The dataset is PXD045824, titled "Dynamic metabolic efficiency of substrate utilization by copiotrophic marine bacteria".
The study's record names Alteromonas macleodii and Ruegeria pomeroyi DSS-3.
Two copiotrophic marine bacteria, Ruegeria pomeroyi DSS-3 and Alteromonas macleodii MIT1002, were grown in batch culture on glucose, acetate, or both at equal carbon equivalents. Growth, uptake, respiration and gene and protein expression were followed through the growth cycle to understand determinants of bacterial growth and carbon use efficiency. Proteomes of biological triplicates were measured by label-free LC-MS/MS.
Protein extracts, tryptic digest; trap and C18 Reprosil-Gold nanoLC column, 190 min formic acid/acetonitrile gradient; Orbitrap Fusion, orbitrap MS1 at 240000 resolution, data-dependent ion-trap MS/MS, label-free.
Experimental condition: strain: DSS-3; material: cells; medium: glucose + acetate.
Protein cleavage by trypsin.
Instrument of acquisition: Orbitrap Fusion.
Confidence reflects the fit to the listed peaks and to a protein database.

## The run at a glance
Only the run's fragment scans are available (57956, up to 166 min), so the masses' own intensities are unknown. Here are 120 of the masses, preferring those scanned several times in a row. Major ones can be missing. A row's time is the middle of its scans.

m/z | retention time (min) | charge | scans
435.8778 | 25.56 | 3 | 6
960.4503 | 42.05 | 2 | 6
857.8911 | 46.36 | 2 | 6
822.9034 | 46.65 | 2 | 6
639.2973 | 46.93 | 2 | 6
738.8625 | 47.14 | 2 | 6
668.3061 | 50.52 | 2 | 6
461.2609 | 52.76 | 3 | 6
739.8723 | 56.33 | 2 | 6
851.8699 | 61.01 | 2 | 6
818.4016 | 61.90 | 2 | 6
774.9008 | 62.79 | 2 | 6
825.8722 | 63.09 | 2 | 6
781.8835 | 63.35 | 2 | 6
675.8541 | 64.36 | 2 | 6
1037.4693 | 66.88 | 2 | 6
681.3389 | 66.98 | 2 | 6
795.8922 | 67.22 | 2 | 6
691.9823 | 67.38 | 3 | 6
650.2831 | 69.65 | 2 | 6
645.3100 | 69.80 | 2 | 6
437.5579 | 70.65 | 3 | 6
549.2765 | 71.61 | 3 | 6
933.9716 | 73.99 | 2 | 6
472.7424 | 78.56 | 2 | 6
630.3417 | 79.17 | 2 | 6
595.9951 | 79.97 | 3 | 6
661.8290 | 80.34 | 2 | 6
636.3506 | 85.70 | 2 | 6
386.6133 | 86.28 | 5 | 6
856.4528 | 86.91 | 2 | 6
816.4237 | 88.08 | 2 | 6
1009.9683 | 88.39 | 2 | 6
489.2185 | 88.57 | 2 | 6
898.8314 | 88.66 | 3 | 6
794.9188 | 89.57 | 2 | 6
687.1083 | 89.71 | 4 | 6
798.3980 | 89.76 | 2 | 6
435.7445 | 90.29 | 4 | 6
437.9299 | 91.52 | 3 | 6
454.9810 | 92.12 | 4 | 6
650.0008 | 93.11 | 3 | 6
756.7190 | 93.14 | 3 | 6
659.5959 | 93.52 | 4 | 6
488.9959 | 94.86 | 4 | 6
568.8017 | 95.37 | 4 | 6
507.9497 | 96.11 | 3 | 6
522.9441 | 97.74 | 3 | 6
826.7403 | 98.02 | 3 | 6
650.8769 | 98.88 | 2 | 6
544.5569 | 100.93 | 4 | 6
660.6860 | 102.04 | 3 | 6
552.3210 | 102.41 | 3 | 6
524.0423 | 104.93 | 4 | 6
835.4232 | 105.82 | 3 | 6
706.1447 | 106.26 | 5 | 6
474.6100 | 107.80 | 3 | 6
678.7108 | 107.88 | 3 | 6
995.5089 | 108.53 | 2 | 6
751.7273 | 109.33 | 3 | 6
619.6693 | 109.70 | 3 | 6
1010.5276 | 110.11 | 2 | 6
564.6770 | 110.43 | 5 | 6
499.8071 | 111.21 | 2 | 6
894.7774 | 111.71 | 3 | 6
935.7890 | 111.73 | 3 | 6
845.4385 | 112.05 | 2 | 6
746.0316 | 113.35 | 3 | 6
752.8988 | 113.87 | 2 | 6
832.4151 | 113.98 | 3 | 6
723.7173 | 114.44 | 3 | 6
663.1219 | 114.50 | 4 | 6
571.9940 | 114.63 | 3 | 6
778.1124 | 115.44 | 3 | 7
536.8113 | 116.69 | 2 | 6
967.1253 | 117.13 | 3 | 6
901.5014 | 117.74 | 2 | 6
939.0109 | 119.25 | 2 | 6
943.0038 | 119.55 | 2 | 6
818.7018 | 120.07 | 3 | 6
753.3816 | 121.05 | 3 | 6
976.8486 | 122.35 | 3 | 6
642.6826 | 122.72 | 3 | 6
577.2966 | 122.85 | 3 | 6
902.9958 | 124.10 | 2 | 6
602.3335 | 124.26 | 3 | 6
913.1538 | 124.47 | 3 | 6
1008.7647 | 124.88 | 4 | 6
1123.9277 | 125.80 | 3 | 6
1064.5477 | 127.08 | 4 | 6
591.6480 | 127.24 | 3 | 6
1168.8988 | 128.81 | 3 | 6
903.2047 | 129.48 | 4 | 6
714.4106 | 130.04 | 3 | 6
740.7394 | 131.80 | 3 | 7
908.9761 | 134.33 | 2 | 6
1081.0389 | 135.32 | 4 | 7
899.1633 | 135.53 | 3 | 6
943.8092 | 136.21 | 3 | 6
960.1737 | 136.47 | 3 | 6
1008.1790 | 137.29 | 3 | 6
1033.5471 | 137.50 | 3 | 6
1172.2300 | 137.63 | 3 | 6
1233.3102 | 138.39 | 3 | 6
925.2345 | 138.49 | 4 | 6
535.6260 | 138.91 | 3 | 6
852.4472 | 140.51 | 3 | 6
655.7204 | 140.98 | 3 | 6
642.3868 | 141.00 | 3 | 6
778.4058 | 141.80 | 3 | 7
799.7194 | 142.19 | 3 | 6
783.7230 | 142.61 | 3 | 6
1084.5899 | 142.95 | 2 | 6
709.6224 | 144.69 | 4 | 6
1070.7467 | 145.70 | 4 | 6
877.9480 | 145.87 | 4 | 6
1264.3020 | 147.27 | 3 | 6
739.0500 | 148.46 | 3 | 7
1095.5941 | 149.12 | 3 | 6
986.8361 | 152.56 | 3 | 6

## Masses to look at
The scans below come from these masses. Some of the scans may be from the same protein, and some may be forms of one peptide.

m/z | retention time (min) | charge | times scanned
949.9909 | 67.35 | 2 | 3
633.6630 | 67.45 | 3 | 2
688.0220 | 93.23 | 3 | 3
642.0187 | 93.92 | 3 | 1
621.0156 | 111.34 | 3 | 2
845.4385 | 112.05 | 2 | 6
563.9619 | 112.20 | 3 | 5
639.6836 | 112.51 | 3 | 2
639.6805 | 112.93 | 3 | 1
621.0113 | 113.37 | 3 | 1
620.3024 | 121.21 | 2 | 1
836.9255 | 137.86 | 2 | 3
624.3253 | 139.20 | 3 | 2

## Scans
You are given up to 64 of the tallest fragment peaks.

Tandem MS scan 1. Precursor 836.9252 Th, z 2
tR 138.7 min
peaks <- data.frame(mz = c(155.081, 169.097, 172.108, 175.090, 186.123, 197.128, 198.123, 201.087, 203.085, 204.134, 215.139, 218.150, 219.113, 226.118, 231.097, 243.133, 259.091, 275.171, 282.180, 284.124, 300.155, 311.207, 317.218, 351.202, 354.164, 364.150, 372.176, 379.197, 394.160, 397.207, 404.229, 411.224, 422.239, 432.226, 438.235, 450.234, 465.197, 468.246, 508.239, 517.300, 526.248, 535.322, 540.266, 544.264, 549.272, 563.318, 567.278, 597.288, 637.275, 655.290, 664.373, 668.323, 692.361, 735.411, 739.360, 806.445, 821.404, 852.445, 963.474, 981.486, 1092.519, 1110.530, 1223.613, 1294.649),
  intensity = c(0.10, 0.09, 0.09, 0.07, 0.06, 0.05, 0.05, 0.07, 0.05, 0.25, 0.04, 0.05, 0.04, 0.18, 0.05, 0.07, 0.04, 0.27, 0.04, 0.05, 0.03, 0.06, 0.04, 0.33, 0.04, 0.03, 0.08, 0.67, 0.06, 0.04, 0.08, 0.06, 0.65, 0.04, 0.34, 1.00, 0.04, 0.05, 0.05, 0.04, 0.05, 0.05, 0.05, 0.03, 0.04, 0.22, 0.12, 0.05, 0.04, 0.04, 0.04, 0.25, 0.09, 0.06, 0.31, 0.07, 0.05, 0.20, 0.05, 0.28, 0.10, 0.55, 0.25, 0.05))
Labelled peaks: 204.134 (y2); 275.171 (y3); 438.235 (y4); 567.278 (y5); 668.323 (y6); 739.360 (y7); 852.445 (y8); 981.486 (y9); 1110.530 (y10); 1223.613 (y11); 1294.649 (y12); 379.197 (b4); 450.234 (b5); 563.318 (b6); 692.361 (b7); 821.404 (b8); 186.123 (y2-H2O); 963.474 (y9-H2O); 1092.519 (y10-H2O); 432.226 (b5-H2O); 197.128 (a2); 351.202 (a4); 422.239 (a5); 535.322 (a6); 155.081 (internal GP); 169.097 (internal PA); 215.139 (internal LE-CO); 226.118 (internal GPA); 231.097 (internal TE); 243.133 (internal LE); 259.091 (internal EE); 282.180 (internal PAL); 354.164 (internal LEE-H2O); 364.150 (internal EYA); 372.176 (internal LEE); 394.160 (internal TEY); 411.224 (internal PALE); 465.197 (internal ATEY); 540.266 (internal PALEE)
Best candidate: [-17.0265]-QIGPALEELATEYAGK
Certainty: 0.99
Protein: Thioredoxin (trx, Q5LLP8)

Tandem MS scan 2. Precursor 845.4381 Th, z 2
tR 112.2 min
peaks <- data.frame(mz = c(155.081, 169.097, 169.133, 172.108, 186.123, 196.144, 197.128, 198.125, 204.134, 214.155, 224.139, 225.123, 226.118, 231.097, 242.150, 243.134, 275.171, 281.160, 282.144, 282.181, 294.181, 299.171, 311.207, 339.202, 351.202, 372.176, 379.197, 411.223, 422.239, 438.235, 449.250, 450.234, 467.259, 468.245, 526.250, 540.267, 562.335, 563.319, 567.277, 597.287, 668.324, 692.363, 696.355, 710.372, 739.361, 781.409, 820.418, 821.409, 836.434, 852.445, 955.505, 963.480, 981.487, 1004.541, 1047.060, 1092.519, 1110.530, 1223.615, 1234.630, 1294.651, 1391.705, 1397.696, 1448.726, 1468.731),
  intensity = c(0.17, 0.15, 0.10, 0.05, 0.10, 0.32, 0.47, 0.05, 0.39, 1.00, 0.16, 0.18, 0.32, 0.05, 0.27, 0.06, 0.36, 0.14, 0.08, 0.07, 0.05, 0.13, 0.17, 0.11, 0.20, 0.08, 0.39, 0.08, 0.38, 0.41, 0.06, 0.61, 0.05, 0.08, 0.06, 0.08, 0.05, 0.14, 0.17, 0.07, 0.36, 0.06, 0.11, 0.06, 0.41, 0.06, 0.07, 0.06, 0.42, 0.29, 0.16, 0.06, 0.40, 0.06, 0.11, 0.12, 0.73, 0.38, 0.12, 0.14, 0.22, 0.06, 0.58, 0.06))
Compared with scan 1, this peptide measures about 17.03 Da heavier. The peaks in common include that scan's y5, y6, y7, y8, y9, y10, y11 and y12. Moved by the same mass: that scan's b5 to 467.259.
Labelled peaks: 204.134 (y2); 275.171 (y3); 438.235 (y4); 567.277 (y5); 668.324 (y6); 739.361 (y7); 852.445 (y8); 981.487 (y9); 1110.530 (y10); 1223.615 (y11); 1294.651 (y12); 1391.705 (y13); 696.355 (y13 2+); 1448.726 (y14); 781.409 (y15 2+); 242.150 (b2); 299.171 (b3); 467.259 (b5); 186.123 (y2-H2O); 963.480 (y9-H2O); 1092.519 (y10-H2O); 224.139 (b2-H2O); 225.123 (b2-NH3); 281.160 (b3-H2O); 282.144 (b3-NH3); 379.197 (b4-NH3); 449.250 (b5-H2O); 450.234 (b5-NH3); 562.335 (b6-H2O); 563.319 (b6-NH3); 692.363 (b7-NH3); 820.418 (b8-H2O); 821.409 (b8-NH3); 1004.541 (b10-H2O); 1234.630 (b12-H2O); 1397.696 (b13-H2O); 1468.731 (b14-H2O); 214.155 (a2); 836.434 (precursor-H2O 2+); 155.081 (internal GP); 169.097 (internal PA); 226.118 (internal GPA); 231.097 (internal TE); 243.134 (internal LE); 282.181 (internal PAL); 339.202 (internal IGPA); 372.176 (internal LEE); 411.223 (internal PALE); 540.267 (internal PALEE)
Best candidate: QIGPALEELATEYAGK
Certainty: 0.99
Protein: Thioredoxin (trx, Q5LLP8)

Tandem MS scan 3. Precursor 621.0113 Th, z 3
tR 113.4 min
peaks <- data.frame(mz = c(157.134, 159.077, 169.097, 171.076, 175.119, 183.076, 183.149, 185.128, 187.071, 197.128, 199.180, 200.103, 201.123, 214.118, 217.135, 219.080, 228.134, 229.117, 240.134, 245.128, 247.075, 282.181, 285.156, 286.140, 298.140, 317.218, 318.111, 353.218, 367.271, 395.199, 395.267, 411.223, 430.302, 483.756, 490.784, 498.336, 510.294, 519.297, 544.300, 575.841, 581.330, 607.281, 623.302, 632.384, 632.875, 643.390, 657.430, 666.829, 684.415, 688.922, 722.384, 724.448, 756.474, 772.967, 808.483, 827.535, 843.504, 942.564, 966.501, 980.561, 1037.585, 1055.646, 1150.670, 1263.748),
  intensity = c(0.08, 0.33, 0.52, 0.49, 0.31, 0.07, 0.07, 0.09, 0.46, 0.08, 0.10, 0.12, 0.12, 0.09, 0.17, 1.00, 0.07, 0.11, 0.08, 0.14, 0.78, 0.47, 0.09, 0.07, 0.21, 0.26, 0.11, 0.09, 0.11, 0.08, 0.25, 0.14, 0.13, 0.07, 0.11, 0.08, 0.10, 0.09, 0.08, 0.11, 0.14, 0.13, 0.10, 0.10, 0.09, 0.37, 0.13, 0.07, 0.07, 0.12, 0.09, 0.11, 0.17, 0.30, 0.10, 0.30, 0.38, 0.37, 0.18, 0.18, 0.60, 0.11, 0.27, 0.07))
Labelled peaks: 175.119 (y1)
Best candidate: GIPALFIFKDGQVVSNR
Certainty: 0.60
Protein: Thioredoxin (trx, Q5LLP8), if the peptide is right
Probable second peptide in the scan: GELDGLNLIGLK (2+, m/z 621.36): 187.071 (b2); 317.218 (y3); 430.302 (y4); 657.430 (y6); 827.535 (y8); 942.564 (y9); 1055.646 (y10)

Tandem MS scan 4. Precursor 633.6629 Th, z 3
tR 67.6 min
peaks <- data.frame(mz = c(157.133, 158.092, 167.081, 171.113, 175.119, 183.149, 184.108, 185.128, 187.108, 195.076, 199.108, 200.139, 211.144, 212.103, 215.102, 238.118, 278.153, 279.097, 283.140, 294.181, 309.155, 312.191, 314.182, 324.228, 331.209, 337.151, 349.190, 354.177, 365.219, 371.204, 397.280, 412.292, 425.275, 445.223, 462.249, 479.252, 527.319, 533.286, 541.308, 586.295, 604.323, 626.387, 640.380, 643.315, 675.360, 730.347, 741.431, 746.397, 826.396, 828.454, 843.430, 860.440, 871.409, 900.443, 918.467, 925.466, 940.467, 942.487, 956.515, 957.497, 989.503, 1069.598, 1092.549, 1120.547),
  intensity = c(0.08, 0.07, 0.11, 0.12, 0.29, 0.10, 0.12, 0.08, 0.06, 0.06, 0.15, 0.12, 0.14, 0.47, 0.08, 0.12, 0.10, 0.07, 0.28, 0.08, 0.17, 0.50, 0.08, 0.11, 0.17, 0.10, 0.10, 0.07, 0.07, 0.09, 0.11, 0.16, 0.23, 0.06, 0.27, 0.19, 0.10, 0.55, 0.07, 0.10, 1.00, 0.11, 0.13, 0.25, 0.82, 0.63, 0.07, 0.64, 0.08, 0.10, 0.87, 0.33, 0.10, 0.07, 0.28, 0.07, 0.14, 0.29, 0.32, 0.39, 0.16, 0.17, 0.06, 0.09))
Labelled peaks: 175.119 (y1); 331.209 (y3); 462.249 (y4); 533.286 (y5); 604.323 (y6); 675.360 (y7); 746.397 (y8); 860.440 (y9); 957.497 (y10); 479.252 (y10 2+); 185.128 (b2); 412.292 (b4); 527.319 (b5); 626.387 (b6); 942.487 (b9); 158.092 (y1-NH3); 314.182 (y3-NH3); 445.223 (y4-NH3); 940.467 (y10-NH3); 925.466 (b9-NH3); 157.133 (a2); 184.108 (internal NP-CO); 187.108 (internal VD-CO); 200.139 (internal AK); 212.103 (internal NP); 215.102 (internal VD); 283.140 (internal PNA); 354.177 (internal PNAA)
Best candidate: IAKVDVDSNPNAAAAMGVR
Certainty: 0.99
Protein: Thioredoxin (trx, Q5LLP8)
Probable second peptide in the scan: RVDVAVYDAMK (2+, m/z 633.83): 278.153 (y2); 349.190 (y3); 371.204 (b3); 541.308 (b5); 640.380 (b6); 918.467 (b8); 989.503 (b9); 1120.547 (b10)

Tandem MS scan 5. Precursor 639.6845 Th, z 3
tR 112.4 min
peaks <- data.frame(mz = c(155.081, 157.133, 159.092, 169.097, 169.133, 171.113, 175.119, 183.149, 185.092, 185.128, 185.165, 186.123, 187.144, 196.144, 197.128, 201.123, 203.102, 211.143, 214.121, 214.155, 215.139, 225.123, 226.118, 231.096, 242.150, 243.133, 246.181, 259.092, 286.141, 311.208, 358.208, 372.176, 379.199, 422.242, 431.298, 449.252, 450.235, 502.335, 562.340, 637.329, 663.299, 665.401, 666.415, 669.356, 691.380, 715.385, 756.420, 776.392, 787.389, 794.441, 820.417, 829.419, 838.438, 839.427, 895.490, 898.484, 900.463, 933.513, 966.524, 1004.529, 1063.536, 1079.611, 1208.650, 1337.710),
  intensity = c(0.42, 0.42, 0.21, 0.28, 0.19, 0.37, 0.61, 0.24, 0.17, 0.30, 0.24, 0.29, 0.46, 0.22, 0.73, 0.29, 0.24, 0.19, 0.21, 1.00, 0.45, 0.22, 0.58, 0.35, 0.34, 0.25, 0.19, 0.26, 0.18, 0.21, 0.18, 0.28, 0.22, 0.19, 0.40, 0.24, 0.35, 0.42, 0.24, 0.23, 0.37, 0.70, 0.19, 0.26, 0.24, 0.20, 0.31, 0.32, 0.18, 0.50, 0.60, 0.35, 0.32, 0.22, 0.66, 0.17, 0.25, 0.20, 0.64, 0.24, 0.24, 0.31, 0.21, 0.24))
Relative to scan 2, the neutral mass is about 227.17 Da heavier. The peaks in common include scan 2's b2. Moved by the same mass: scan 2's y2 to 431.298 (y4 here), y3 to 502.335 (y5 here), y4 to 665.401 (y6 here), y5 to 794.441 (y7 here), y6 to 895.490 (y8 here).
Labelled peaks: 246.181 (y2); 431.298 (y4); 502.335 (y5); 665.401 (y6); 794.441 (y7); 895.490 (y8); 966.524 (y9); 1079.611 (y10); 1208.650 (y11); 1337.710 (y12); 669.356 (y12 2+); 242.150 (b2); 838.438 (b8); 225.123 (b2-NH3); 379.199 (b4-NH3); 449.252 (b5-H2O); 450.235 (b5-NH3); 562.340 (b6-H2O); 691.380 (b7-H2O); 820.417 (b8-H2O); 933.513 (b9-H2O); 1004.529 (b10-H2O); 214.155 (a2); 155.081 (internal GP); 157.133 (internal AL-CO); 169.097 (internal PA); 171.113 (internal IG); 185.128 (internal AL); 186.123 (internal GK); 203.102 (internal TE-CO); 215.139 (internal LE-CO); 226.118 (internal GPA); 231.096 (internal TE); 243.133 (internal LE); 259.092 (internal EE); 372.176 (internal LEE)
Best candidate: QIGPALEELATEYAGKVK
Certainty: 0.99
Protein: Thioredoxin (trx, Q5LLP8)

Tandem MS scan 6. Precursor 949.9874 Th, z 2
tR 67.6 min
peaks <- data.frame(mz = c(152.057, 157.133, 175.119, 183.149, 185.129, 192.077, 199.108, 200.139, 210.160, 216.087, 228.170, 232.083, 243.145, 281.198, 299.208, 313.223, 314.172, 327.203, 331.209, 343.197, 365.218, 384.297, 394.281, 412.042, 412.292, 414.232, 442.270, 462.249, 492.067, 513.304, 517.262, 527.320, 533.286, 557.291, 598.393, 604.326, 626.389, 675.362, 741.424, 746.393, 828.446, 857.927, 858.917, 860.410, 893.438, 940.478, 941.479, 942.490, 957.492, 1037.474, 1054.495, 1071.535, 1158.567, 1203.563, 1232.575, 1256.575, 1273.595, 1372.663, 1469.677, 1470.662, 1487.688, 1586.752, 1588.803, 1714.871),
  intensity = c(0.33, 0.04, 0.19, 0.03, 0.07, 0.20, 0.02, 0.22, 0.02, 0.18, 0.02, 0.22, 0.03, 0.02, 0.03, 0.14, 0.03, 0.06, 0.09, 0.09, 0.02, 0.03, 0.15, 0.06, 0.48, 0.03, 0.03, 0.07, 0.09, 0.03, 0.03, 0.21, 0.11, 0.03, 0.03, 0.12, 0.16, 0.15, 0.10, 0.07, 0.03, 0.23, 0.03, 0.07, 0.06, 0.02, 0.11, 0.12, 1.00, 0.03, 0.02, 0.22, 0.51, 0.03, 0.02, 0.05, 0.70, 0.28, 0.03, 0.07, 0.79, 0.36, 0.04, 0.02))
The same neutral mass as scan 4, in a different charge state and at about the same time. Shared peaks include that scan's y1, y3, y4, y5, y6, y7, y8 and y10.
Labelled peaks: 175.119 (y1); 331.209 (y3); 462.249 (y4); 533.286 (y5); 604.326 (y6); 675.362 (y7); 746.393 (y8); 957.492 (y10); 1071.535 (y11); 1158.567 (y12); 1273.595 (y13); 1372.663 (y14); 1487.688 (y15); 1586.752 (y16); 857.927 (y17 2+); 185.129 (b2); 313.223 (b3); 412.292 (b4); 527.320 (b5); 626.389 (b6); 828.446 (b8); 942.490 (b9); 1256.575 (y13-NH3); 1469.677 (y15-H2O); 1470.662 (y15-NH3); 394.281 (b4-H2O); 157.133 (a2); 384.297 (a4); 598.393 (a6); 941.479 (precursor-NH3 2+); 200.139 (internal AK); 228.170 (internal KV); 299.208 (internal AKV); 314.172 (internal VDV); 343.197 (internal KVD); 414.232 (internal AKVD)
Best candidate: IAKVDVDSNPNAAAAMGVR
Certainty: 0.99
Protein: Thioredoxin (trx, Q5LLP8)

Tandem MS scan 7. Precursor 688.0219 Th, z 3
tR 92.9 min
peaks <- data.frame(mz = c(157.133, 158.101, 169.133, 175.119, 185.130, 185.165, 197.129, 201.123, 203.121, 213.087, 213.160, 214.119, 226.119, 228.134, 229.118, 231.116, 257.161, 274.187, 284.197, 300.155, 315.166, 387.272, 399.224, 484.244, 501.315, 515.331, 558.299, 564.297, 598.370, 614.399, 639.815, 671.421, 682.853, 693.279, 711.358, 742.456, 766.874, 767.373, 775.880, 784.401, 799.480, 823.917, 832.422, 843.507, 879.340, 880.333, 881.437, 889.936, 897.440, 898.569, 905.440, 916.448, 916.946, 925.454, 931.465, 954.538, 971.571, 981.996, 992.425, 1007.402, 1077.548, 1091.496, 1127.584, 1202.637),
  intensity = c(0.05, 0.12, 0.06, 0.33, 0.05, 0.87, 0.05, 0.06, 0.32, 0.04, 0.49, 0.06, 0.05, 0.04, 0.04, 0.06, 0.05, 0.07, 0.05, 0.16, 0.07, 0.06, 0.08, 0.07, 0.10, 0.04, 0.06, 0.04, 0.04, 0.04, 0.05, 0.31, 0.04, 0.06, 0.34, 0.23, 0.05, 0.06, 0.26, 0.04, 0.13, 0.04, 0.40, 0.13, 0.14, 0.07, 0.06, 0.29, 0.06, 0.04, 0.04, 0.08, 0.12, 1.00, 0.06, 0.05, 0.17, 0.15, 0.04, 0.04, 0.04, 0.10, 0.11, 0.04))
Labelled peaks: none made
Best candidate: not identified

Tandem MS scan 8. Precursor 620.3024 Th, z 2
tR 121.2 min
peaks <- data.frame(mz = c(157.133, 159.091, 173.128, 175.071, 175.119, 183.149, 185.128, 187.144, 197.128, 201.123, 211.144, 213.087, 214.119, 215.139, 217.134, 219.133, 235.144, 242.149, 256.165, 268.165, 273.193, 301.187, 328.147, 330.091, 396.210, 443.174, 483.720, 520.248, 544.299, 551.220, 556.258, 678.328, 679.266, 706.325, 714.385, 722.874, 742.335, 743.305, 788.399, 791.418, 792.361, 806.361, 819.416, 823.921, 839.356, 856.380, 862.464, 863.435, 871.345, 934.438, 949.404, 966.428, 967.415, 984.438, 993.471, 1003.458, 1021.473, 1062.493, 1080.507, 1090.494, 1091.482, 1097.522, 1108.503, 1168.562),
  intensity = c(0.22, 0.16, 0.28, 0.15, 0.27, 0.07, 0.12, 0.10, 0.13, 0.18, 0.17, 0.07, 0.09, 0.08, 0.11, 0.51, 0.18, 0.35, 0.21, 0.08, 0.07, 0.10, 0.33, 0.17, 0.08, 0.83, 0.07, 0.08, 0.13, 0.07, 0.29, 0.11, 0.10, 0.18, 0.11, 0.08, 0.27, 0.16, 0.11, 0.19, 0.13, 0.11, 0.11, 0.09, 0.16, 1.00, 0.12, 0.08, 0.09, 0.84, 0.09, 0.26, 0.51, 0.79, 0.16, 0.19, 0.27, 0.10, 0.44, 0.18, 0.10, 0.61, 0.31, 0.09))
Labelled peaks: 219.133 (y2); 443.174 (y4); 556.258 (y5); 742.335 (y6); 856.380 (y7); 984.438 (y8); 1097.522 (y9); 1168.562 (y10); 256.165 (b3); 934.438 (b8); 1021.473 (b9); 1108.503 (b10); 201.123 (y2-H2O); 839.356 (y7-NH3); 966.428 (y8-H2O); 967.415 (y8-NH3); 1003.458 (b9-H2O); 1090.494 (b10-H2O); 1091.482 (b10-NH3); 993.471 (a9); 1080.507 (a10); 157.133 (internal AL-CO); 175.071 (internal SS); 185.128 (internal AL); 242.149 (internal LQ); 551.220 (internal NWID[+21.9819]); 159.091 (immonium W)
Best candidate: AALQNWIDSSI + a sodium ion in place of a proton (+21.982 Da) (site open)
Certainty: 0.90
Protein: Thioredoxin (trx, Q5LLP8)

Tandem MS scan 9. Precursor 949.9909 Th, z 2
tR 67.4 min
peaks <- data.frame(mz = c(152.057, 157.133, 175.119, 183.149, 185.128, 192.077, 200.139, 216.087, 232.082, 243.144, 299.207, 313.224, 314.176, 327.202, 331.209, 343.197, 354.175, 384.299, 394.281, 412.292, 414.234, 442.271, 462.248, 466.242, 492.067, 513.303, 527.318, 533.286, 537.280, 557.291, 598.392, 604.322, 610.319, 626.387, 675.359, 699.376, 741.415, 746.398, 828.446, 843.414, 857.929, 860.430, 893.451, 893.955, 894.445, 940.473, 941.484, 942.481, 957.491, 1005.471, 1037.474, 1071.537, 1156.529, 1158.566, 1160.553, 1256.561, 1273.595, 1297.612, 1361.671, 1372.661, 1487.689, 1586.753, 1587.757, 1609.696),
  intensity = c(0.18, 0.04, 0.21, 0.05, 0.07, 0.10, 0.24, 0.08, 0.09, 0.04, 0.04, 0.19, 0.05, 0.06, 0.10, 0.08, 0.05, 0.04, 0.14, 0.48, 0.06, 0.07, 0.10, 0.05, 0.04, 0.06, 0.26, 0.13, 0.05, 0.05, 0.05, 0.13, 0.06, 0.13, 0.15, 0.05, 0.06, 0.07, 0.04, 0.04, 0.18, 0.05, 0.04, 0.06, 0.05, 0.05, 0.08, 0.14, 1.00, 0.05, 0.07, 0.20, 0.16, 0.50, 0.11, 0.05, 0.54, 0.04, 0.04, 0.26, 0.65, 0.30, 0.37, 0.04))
Same neutral mass as scan 4, at another charge and at about the same time. The peaks in common include that scan's y1, y3, y4, y5, y6, y7, y8 and y10.
Labelled peaks: 175.119 (y1); 331.209 (y3); 462.248 (y4); 533.286 (y5); 604.322 (y6); 675.359 (y7); 746.398 (y8); 957.491 (y10); 1071.537 (y11); 1158.566 (y12); 1273.595 (y13); 1372.661 (y14); 1487.689 (y15); 1586.753 (y16); 857.929 (y17 2+); 893.451 (y18 2+); 185.128 (b2); 313.224 (b3); 412.292 (b4); 527.318 (b5); 626.387 (b6); 741.415 (b7); 828.446 (b8); 942.481 (b9); 843.414 (y9-NH3); 940.473 (y10-NH3); 1256.561 (y13-NH3); 394.281 (b4-H2O); 157.133 (a2); 384.299 (a4); 598.392 (a6); 941.484 (precursor-NH3 2+); 200.139 (internal AK); 299.207 (internal AKV); 343.197 (internal KVD); 354.175 (internal PNAA); 414.234 (internal AKVD); 893.955 (y18 2+ iso1); 1587.757 (y16 iso1)
Best candidate: IAKVDVDSNPNAAAAMGVR
Certainty: 0.99
Protein: Thioredoxin (trx, Q5LLP8)

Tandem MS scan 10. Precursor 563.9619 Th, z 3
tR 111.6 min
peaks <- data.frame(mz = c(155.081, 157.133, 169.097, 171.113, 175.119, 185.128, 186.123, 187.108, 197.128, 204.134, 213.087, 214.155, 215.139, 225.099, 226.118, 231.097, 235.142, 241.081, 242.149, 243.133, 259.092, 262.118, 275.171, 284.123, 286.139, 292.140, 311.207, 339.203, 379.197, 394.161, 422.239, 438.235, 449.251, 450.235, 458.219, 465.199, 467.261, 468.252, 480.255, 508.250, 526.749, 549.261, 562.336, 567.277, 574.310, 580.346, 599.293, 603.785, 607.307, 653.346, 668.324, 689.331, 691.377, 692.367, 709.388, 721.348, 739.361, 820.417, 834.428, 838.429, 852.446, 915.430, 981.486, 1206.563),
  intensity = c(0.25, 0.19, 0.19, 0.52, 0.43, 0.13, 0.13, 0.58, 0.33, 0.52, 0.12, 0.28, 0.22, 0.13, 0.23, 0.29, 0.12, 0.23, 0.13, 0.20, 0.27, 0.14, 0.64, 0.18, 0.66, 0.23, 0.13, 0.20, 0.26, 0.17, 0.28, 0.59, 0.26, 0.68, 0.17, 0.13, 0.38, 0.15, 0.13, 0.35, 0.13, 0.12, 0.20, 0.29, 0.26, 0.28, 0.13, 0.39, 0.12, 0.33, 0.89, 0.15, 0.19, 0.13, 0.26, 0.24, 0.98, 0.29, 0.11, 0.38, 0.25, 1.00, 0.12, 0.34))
Same neutral mass as scan 2, in a different charge state. Shared peaks include that scan's y2, y3, y4, y5, y6, y7, y8 and y9.
Labelled peaks: 204.134 (y2); 275.171 (y3); 438.235 (y4); 567.277 (y5); 668.324 (y6); 739.361 (y7); 852.446 (y8); 981.486 (y9); 242.149 (b2); 467.261 (b5); 580.346 (b6); 709.388 (b7); 838.429 (b8); 186.123 (y2-H2O); 187.108 (y2-NH3); 549.261 (y5-H2O); 721.348 (y7-H2O); 834.428 (y8-H2O); 379.197 (b4-NH3); 449.251 (b5-H2O); 450.235 (b5-NH3); 562.336 (b6-H2O); 691.377 (b7-H2O); 692.367 (b7-NH3); 820.417 (b8-H2O); 214.155 (a2); 155.081 (internal GP); 157.133 (internal AL-CO); 169.097 (internal PA); 185.128 (internal AL); 213.087 (internal TE-H2O); 215.139 (internal LE-CO); 226.118 (internal GPA); 231.097 (internal TE); 241.081 (internal EE-H2O); 243.133 (internal LE); 259.092 (internal EE); 339.203 (internal IGPA); 394.161 (internal TEY); 465.199 (internal ATEY); 653.346 (internal PALEEL)
Best candidate: QIGPALEELATEYAGK
Certainty: 0.99
Protein: Thioredoxin (trx, Q5LLP8)
Probable second peptide in the scan: GLDVPSVSHVFNFDVPGHPEDYVHR (5+, m/z 564.68): 171.113 (b2); 175.119 (y1); 286.139 (b3); 574.310 (y4); 689.331 (y5); 915.430 (y7); 1206.563 (y10)

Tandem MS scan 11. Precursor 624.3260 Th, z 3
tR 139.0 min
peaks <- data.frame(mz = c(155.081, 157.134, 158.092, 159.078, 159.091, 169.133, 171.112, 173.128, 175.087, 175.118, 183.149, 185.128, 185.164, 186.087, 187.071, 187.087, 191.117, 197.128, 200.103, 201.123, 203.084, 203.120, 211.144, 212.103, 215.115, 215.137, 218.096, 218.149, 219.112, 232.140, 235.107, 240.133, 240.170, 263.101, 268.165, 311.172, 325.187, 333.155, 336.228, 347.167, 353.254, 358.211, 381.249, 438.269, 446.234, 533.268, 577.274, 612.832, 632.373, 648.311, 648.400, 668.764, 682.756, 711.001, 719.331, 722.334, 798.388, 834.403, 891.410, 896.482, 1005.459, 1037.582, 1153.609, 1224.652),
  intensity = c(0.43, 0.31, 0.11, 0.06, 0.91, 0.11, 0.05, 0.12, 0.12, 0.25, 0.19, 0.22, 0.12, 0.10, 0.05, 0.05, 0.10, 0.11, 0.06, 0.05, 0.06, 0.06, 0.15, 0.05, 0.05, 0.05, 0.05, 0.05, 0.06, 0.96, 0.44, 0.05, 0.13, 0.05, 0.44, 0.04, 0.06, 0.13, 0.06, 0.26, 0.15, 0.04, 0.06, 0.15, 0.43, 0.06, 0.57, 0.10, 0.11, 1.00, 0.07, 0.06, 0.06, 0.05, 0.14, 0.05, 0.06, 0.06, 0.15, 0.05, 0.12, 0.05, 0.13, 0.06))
Labelled peaks: 175.118 (y1); 232.140 (y2); 347.167 (y3); 446.234 (y4); 577.274 (y5); 648.311 (y6); 891.410 (y8); 1005.459 (y9); 155.081 (b2); 268.165 (b3); 381.249 (b4); 438.269 (b5); 648.400 (b7); 1037.582 (b11); 158.092 (y1-NH3); 215.115 (y2-NH3); 240.170 (a3); 353.254 (a4); 171.112 (internal LG); 183.149 (internal PL-CO); 186.087 (internal AN); 191.117 (internal FA-CO); 203.084 (internal AM); 211.144 (internal PL); 219.112 (internal FA); 333.155 (internal FAN); 358.211 (internal PLF); 159.091 (immonium W)
Best candidate: GPLLGPLFANGWAMVDGR
Certainty: 0.99
Protein: Putative pterin-4-alpha-carbinolamine dehydratase (SPO3733, Q5LM31)

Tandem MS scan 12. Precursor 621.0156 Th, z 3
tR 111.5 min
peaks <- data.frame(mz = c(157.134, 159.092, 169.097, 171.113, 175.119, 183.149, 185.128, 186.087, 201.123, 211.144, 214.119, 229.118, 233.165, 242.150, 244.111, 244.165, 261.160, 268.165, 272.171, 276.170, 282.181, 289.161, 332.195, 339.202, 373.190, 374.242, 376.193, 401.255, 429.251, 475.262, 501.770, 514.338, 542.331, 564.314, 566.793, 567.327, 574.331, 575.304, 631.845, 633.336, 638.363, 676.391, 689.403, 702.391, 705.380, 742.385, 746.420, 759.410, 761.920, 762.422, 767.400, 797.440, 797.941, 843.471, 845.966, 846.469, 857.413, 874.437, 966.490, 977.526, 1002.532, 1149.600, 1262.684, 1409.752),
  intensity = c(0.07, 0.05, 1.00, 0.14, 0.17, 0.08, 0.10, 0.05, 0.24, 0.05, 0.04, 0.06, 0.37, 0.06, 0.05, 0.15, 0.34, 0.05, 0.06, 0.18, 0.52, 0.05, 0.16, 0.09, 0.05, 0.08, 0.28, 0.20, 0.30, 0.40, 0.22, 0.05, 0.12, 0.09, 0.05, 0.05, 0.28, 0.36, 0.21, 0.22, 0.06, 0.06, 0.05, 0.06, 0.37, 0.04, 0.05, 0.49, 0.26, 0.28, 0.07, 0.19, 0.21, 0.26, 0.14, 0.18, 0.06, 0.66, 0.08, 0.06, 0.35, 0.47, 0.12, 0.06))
Labelled peaks: 175.119 (y1); 289.161 (y2); 376.193 (y3); 475.262 (y4); 574.331 (y5); 702.391 (y6); 759.410 (y7); 874.437 (y8); 1002.532 (y9); 501.770 (y9 2+); 1149.600 (y10); 575.304 (y10 2+); 1262.684 (y11); 631.845 (y11 2+); 1409.752 (y12); 705.380 (y12 2+); 761.920 (y13 2+); 797.440 (y14 2+); 845.966 (y15 2+); 564.314 (y15 3+); 171.113 (b2); 268.165 (b3); 339.202 (b4); 742.385 (y7-NH3); 857.413 (y8-NH3); 566.793 (y10-NH3 2+); 157.134 (internal AL-CO); 169.097 (internal PA); 183.149 (internal IP-CO); 185.128 (internal AL); 186.087 (internal GQ); 211.144 (internal IP); 233.165 (internal LF-CO); 261.160 (internal LF); 276.170 (internal FK); 282.181 (internal IPA); 332.195 (internal ALF); 374.242 (internal LFI); 429.251 (internal PALF); 542.331 (internal PALFI); 689.403 (internal PALFIF); 762.422 (y13 2+ iso1); 797.941 (y14 2+ iso1); 846.469 (y15 2+ iso1)
Best candidate: GIPALFIFKDGQVVSNR
Certainty: 0.99
Protein: Thioredoxin (trx, Q5LLP8)

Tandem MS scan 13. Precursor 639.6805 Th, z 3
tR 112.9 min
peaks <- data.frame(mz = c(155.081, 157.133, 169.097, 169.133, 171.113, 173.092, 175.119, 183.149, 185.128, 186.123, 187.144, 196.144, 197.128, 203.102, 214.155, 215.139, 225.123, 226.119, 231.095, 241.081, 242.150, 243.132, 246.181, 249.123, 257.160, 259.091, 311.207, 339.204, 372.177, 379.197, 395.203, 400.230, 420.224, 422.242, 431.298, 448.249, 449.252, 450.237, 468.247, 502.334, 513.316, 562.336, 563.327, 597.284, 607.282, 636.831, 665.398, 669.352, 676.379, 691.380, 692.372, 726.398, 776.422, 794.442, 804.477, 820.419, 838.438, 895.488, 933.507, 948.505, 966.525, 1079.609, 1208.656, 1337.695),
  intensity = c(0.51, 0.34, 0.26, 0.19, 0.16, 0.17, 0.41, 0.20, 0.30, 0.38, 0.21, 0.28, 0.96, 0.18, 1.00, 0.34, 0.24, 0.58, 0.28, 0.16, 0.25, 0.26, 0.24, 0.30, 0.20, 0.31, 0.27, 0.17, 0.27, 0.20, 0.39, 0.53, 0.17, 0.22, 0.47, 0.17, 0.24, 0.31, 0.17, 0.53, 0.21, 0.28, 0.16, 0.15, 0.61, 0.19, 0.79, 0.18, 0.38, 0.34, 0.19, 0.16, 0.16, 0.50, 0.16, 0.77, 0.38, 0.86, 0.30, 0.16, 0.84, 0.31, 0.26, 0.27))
The same precursor as scan 5. Shared peaks include scan 5's y6, y7, y8, y9, y10, y11, y12 and y12 2+.
Labelled peaks: 246.181 (y2); 431.298 (y4); 502.334 (y5); 665.398 (y6); 794.442 (y7); 895.488 (y8); 448.249 (y8 2+); 966.525 (y9); 1079.609 (y10); 1208.656 (y11); 1337.695 (y12); 669.352 (y12 2+); 242.150 (b2); 838.438 (b8); 225.123 (b2-NH3); 379.197 (b4-NH3); 449.252 (b5-H2O); 450.237 (b5-NH3); 562.336 (b6-H2O); 691.380 (b7-H2O); 820.419 (b8-H2O); 933.507 (b9-H2O); 214.155 (a2); 155.081 (internal GP); 157.133 (internal AL-CO); 169.097 (internal PA); 171.113 (internal IG); 173.092 (internal AT); 185.128 (internal AL); 186.123 (internal GK); 215.139 (internal LE-CO); 226.119 (internal GPA); 241.081 (internal EE-H2O); 243.132 (internal LE); 257.160 (internal AGK); 259.091 (internal EE); 339.204 (internal IGPA); 372.177 (internal LEE); 420.224 (internal YAGK)
Best candidate: QIGPALEELATEYAGKVK
Certainty: 0.99
Protein: Thioredoxin (trx, Q5LLP8)

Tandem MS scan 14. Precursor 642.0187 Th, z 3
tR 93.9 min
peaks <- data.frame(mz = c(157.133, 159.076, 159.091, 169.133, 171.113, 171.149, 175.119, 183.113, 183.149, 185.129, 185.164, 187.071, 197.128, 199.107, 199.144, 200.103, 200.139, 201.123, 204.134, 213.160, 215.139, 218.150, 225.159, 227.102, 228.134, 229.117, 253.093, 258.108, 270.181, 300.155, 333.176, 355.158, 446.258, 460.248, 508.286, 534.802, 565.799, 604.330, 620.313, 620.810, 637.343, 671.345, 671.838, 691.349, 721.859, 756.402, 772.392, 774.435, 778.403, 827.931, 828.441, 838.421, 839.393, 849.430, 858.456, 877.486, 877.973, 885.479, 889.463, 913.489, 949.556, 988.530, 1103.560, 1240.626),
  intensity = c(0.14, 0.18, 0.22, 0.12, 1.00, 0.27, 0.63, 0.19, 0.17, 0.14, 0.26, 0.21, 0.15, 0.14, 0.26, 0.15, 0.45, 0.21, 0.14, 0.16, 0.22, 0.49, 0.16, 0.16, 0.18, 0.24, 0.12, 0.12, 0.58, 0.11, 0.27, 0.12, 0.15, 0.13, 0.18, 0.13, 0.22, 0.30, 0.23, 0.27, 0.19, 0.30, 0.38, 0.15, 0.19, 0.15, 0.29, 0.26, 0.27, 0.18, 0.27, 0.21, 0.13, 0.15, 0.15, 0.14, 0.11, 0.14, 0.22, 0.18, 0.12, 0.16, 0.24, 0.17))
Labelled peaks: 218.150 (y2); 333.176 (y3); 446.258 (y4); 604.330 (y6); 774.435 (y8); 889.463 (y9); 988.530 (y10); 1103.560 (y11); 1240.626 (y12); 620.810 (y12 2+); 721.859 (y14 2+); 778.403 (y15 2+); 827.931 (y16 2+); 171.113 (b2); 270.181 (b3); 200.139 (y2-H2O); 201.123 (y2-NH3); 300.155 (internal ALD)
Best candidate: VAVVLTTHDVDGLSALDAK
Certainty: 0.99
Protein: Putative pterin-4-alpha-carbinolamine dehydratase (SPO3733, Q5LM31)

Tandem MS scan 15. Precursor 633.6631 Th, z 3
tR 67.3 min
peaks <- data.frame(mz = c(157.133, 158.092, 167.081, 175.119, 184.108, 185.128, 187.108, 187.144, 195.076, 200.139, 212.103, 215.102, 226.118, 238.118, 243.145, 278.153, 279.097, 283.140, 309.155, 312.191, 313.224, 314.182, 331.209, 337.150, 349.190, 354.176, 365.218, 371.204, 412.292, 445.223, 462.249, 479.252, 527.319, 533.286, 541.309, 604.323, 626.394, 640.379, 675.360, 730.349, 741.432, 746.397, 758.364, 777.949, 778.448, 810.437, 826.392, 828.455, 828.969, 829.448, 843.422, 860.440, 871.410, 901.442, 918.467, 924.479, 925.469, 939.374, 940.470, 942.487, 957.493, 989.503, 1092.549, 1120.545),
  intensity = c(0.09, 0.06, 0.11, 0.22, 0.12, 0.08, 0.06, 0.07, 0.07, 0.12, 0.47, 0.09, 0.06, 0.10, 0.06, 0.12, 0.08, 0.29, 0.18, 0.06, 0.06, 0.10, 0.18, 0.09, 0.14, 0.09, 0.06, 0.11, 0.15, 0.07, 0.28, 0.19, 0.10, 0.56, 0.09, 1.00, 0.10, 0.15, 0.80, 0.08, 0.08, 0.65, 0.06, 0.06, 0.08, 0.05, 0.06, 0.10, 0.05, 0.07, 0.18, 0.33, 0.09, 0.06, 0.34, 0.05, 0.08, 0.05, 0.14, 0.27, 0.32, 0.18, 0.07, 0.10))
Same neutral mass as scan 9, at another charge and at about the same time. The peaks in common include that scan's y1, y3, y4, y5, y6, y7, y8 and y10.
Labelled peaks: 175.119 (y1); 331.209 (y3); 462.249 (y4); 533.286 (y5); 604.323 (y6); 675.360 (y7); 746.397 (y8); 860.440 (y9); 957.493 (y10); 479.252 (y10 2+); 185.128 (b2); 313.224 (b3); 412.292 (b4); 527.319 (b5); 942.487 (b9); 158.092 (y1-NH3); 314.182 (y3-NH3); 445.223 (y4-NH3); 843.422 (y9-NH3); 940.470 (y10-NH3); 810.437 (b8-H2O); 924.479 (b9-H2O); 925.469 (b9-NH3); 157.133 (a2); 184.108 (internal NP-CO); 187.108 (internal VD-CO); 200.139 (internal AK); 212.103 (internal NP); 215.102 (internal VD); 283.140 (internal PNA); 354.176 (internal PNAA)
Best candidate: IAKVDVDSNPNAAAAMGVR
Certainty: 0.99
Protein: Thioredoxin (trx, Q5LLP8)

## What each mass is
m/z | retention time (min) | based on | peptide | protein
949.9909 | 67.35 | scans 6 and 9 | IAKVDVDSNPNAAAAMGVR | trx
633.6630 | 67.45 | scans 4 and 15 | IAKVDVDSNPNAAAAMGVR | trx
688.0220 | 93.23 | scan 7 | unknown | -
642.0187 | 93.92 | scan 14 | VAVVLTTHDVDGLSALDAK | SPO3733
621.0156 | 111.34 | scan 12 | GIPALFIFKDGQVVSNR | trx
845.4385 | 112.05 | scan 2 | QIGPALEELATEYAGK | trx
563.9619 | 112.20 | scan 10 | QIGPALEELATEYAGK | trx
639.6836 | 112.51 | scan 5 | QIGPALEELATEYAGKVK | trx
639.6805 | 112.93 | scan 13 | QIGPALEELATEYAGKVK | trx
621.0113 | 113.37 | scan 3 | GIPALFIFKDGQVVSNR (uncertain) | trx, if the peptide is right
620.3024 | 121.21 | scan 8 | AALQNWIDSSI + a sodium ion in place of a proton (+21.982 Da) (site open) | trx
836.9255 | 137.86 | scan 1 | [-17.0265]-QIGPALEELATEYAGK | trx
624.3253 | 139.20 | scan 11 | GPLLGPLFANGWAMVDGR | SPO3733

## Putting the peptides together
- Scans 1, 2, 4, 5, 6, 8, 9, 10, 12, 13 and 15: 5 peptides of Thioredoxin (trx, Q5LLP8). These scans cover residues 36-89 and 96-106 of its 106 residues. Scan 3 may belong here too.
- Scans 11 and 14: 2 peptides of Putative pterin-4-alpha-carbinolamine dehydratase (SPO3733, Q5LM31). These scans cover residues 11-28 and 70-88 of its 97 residues.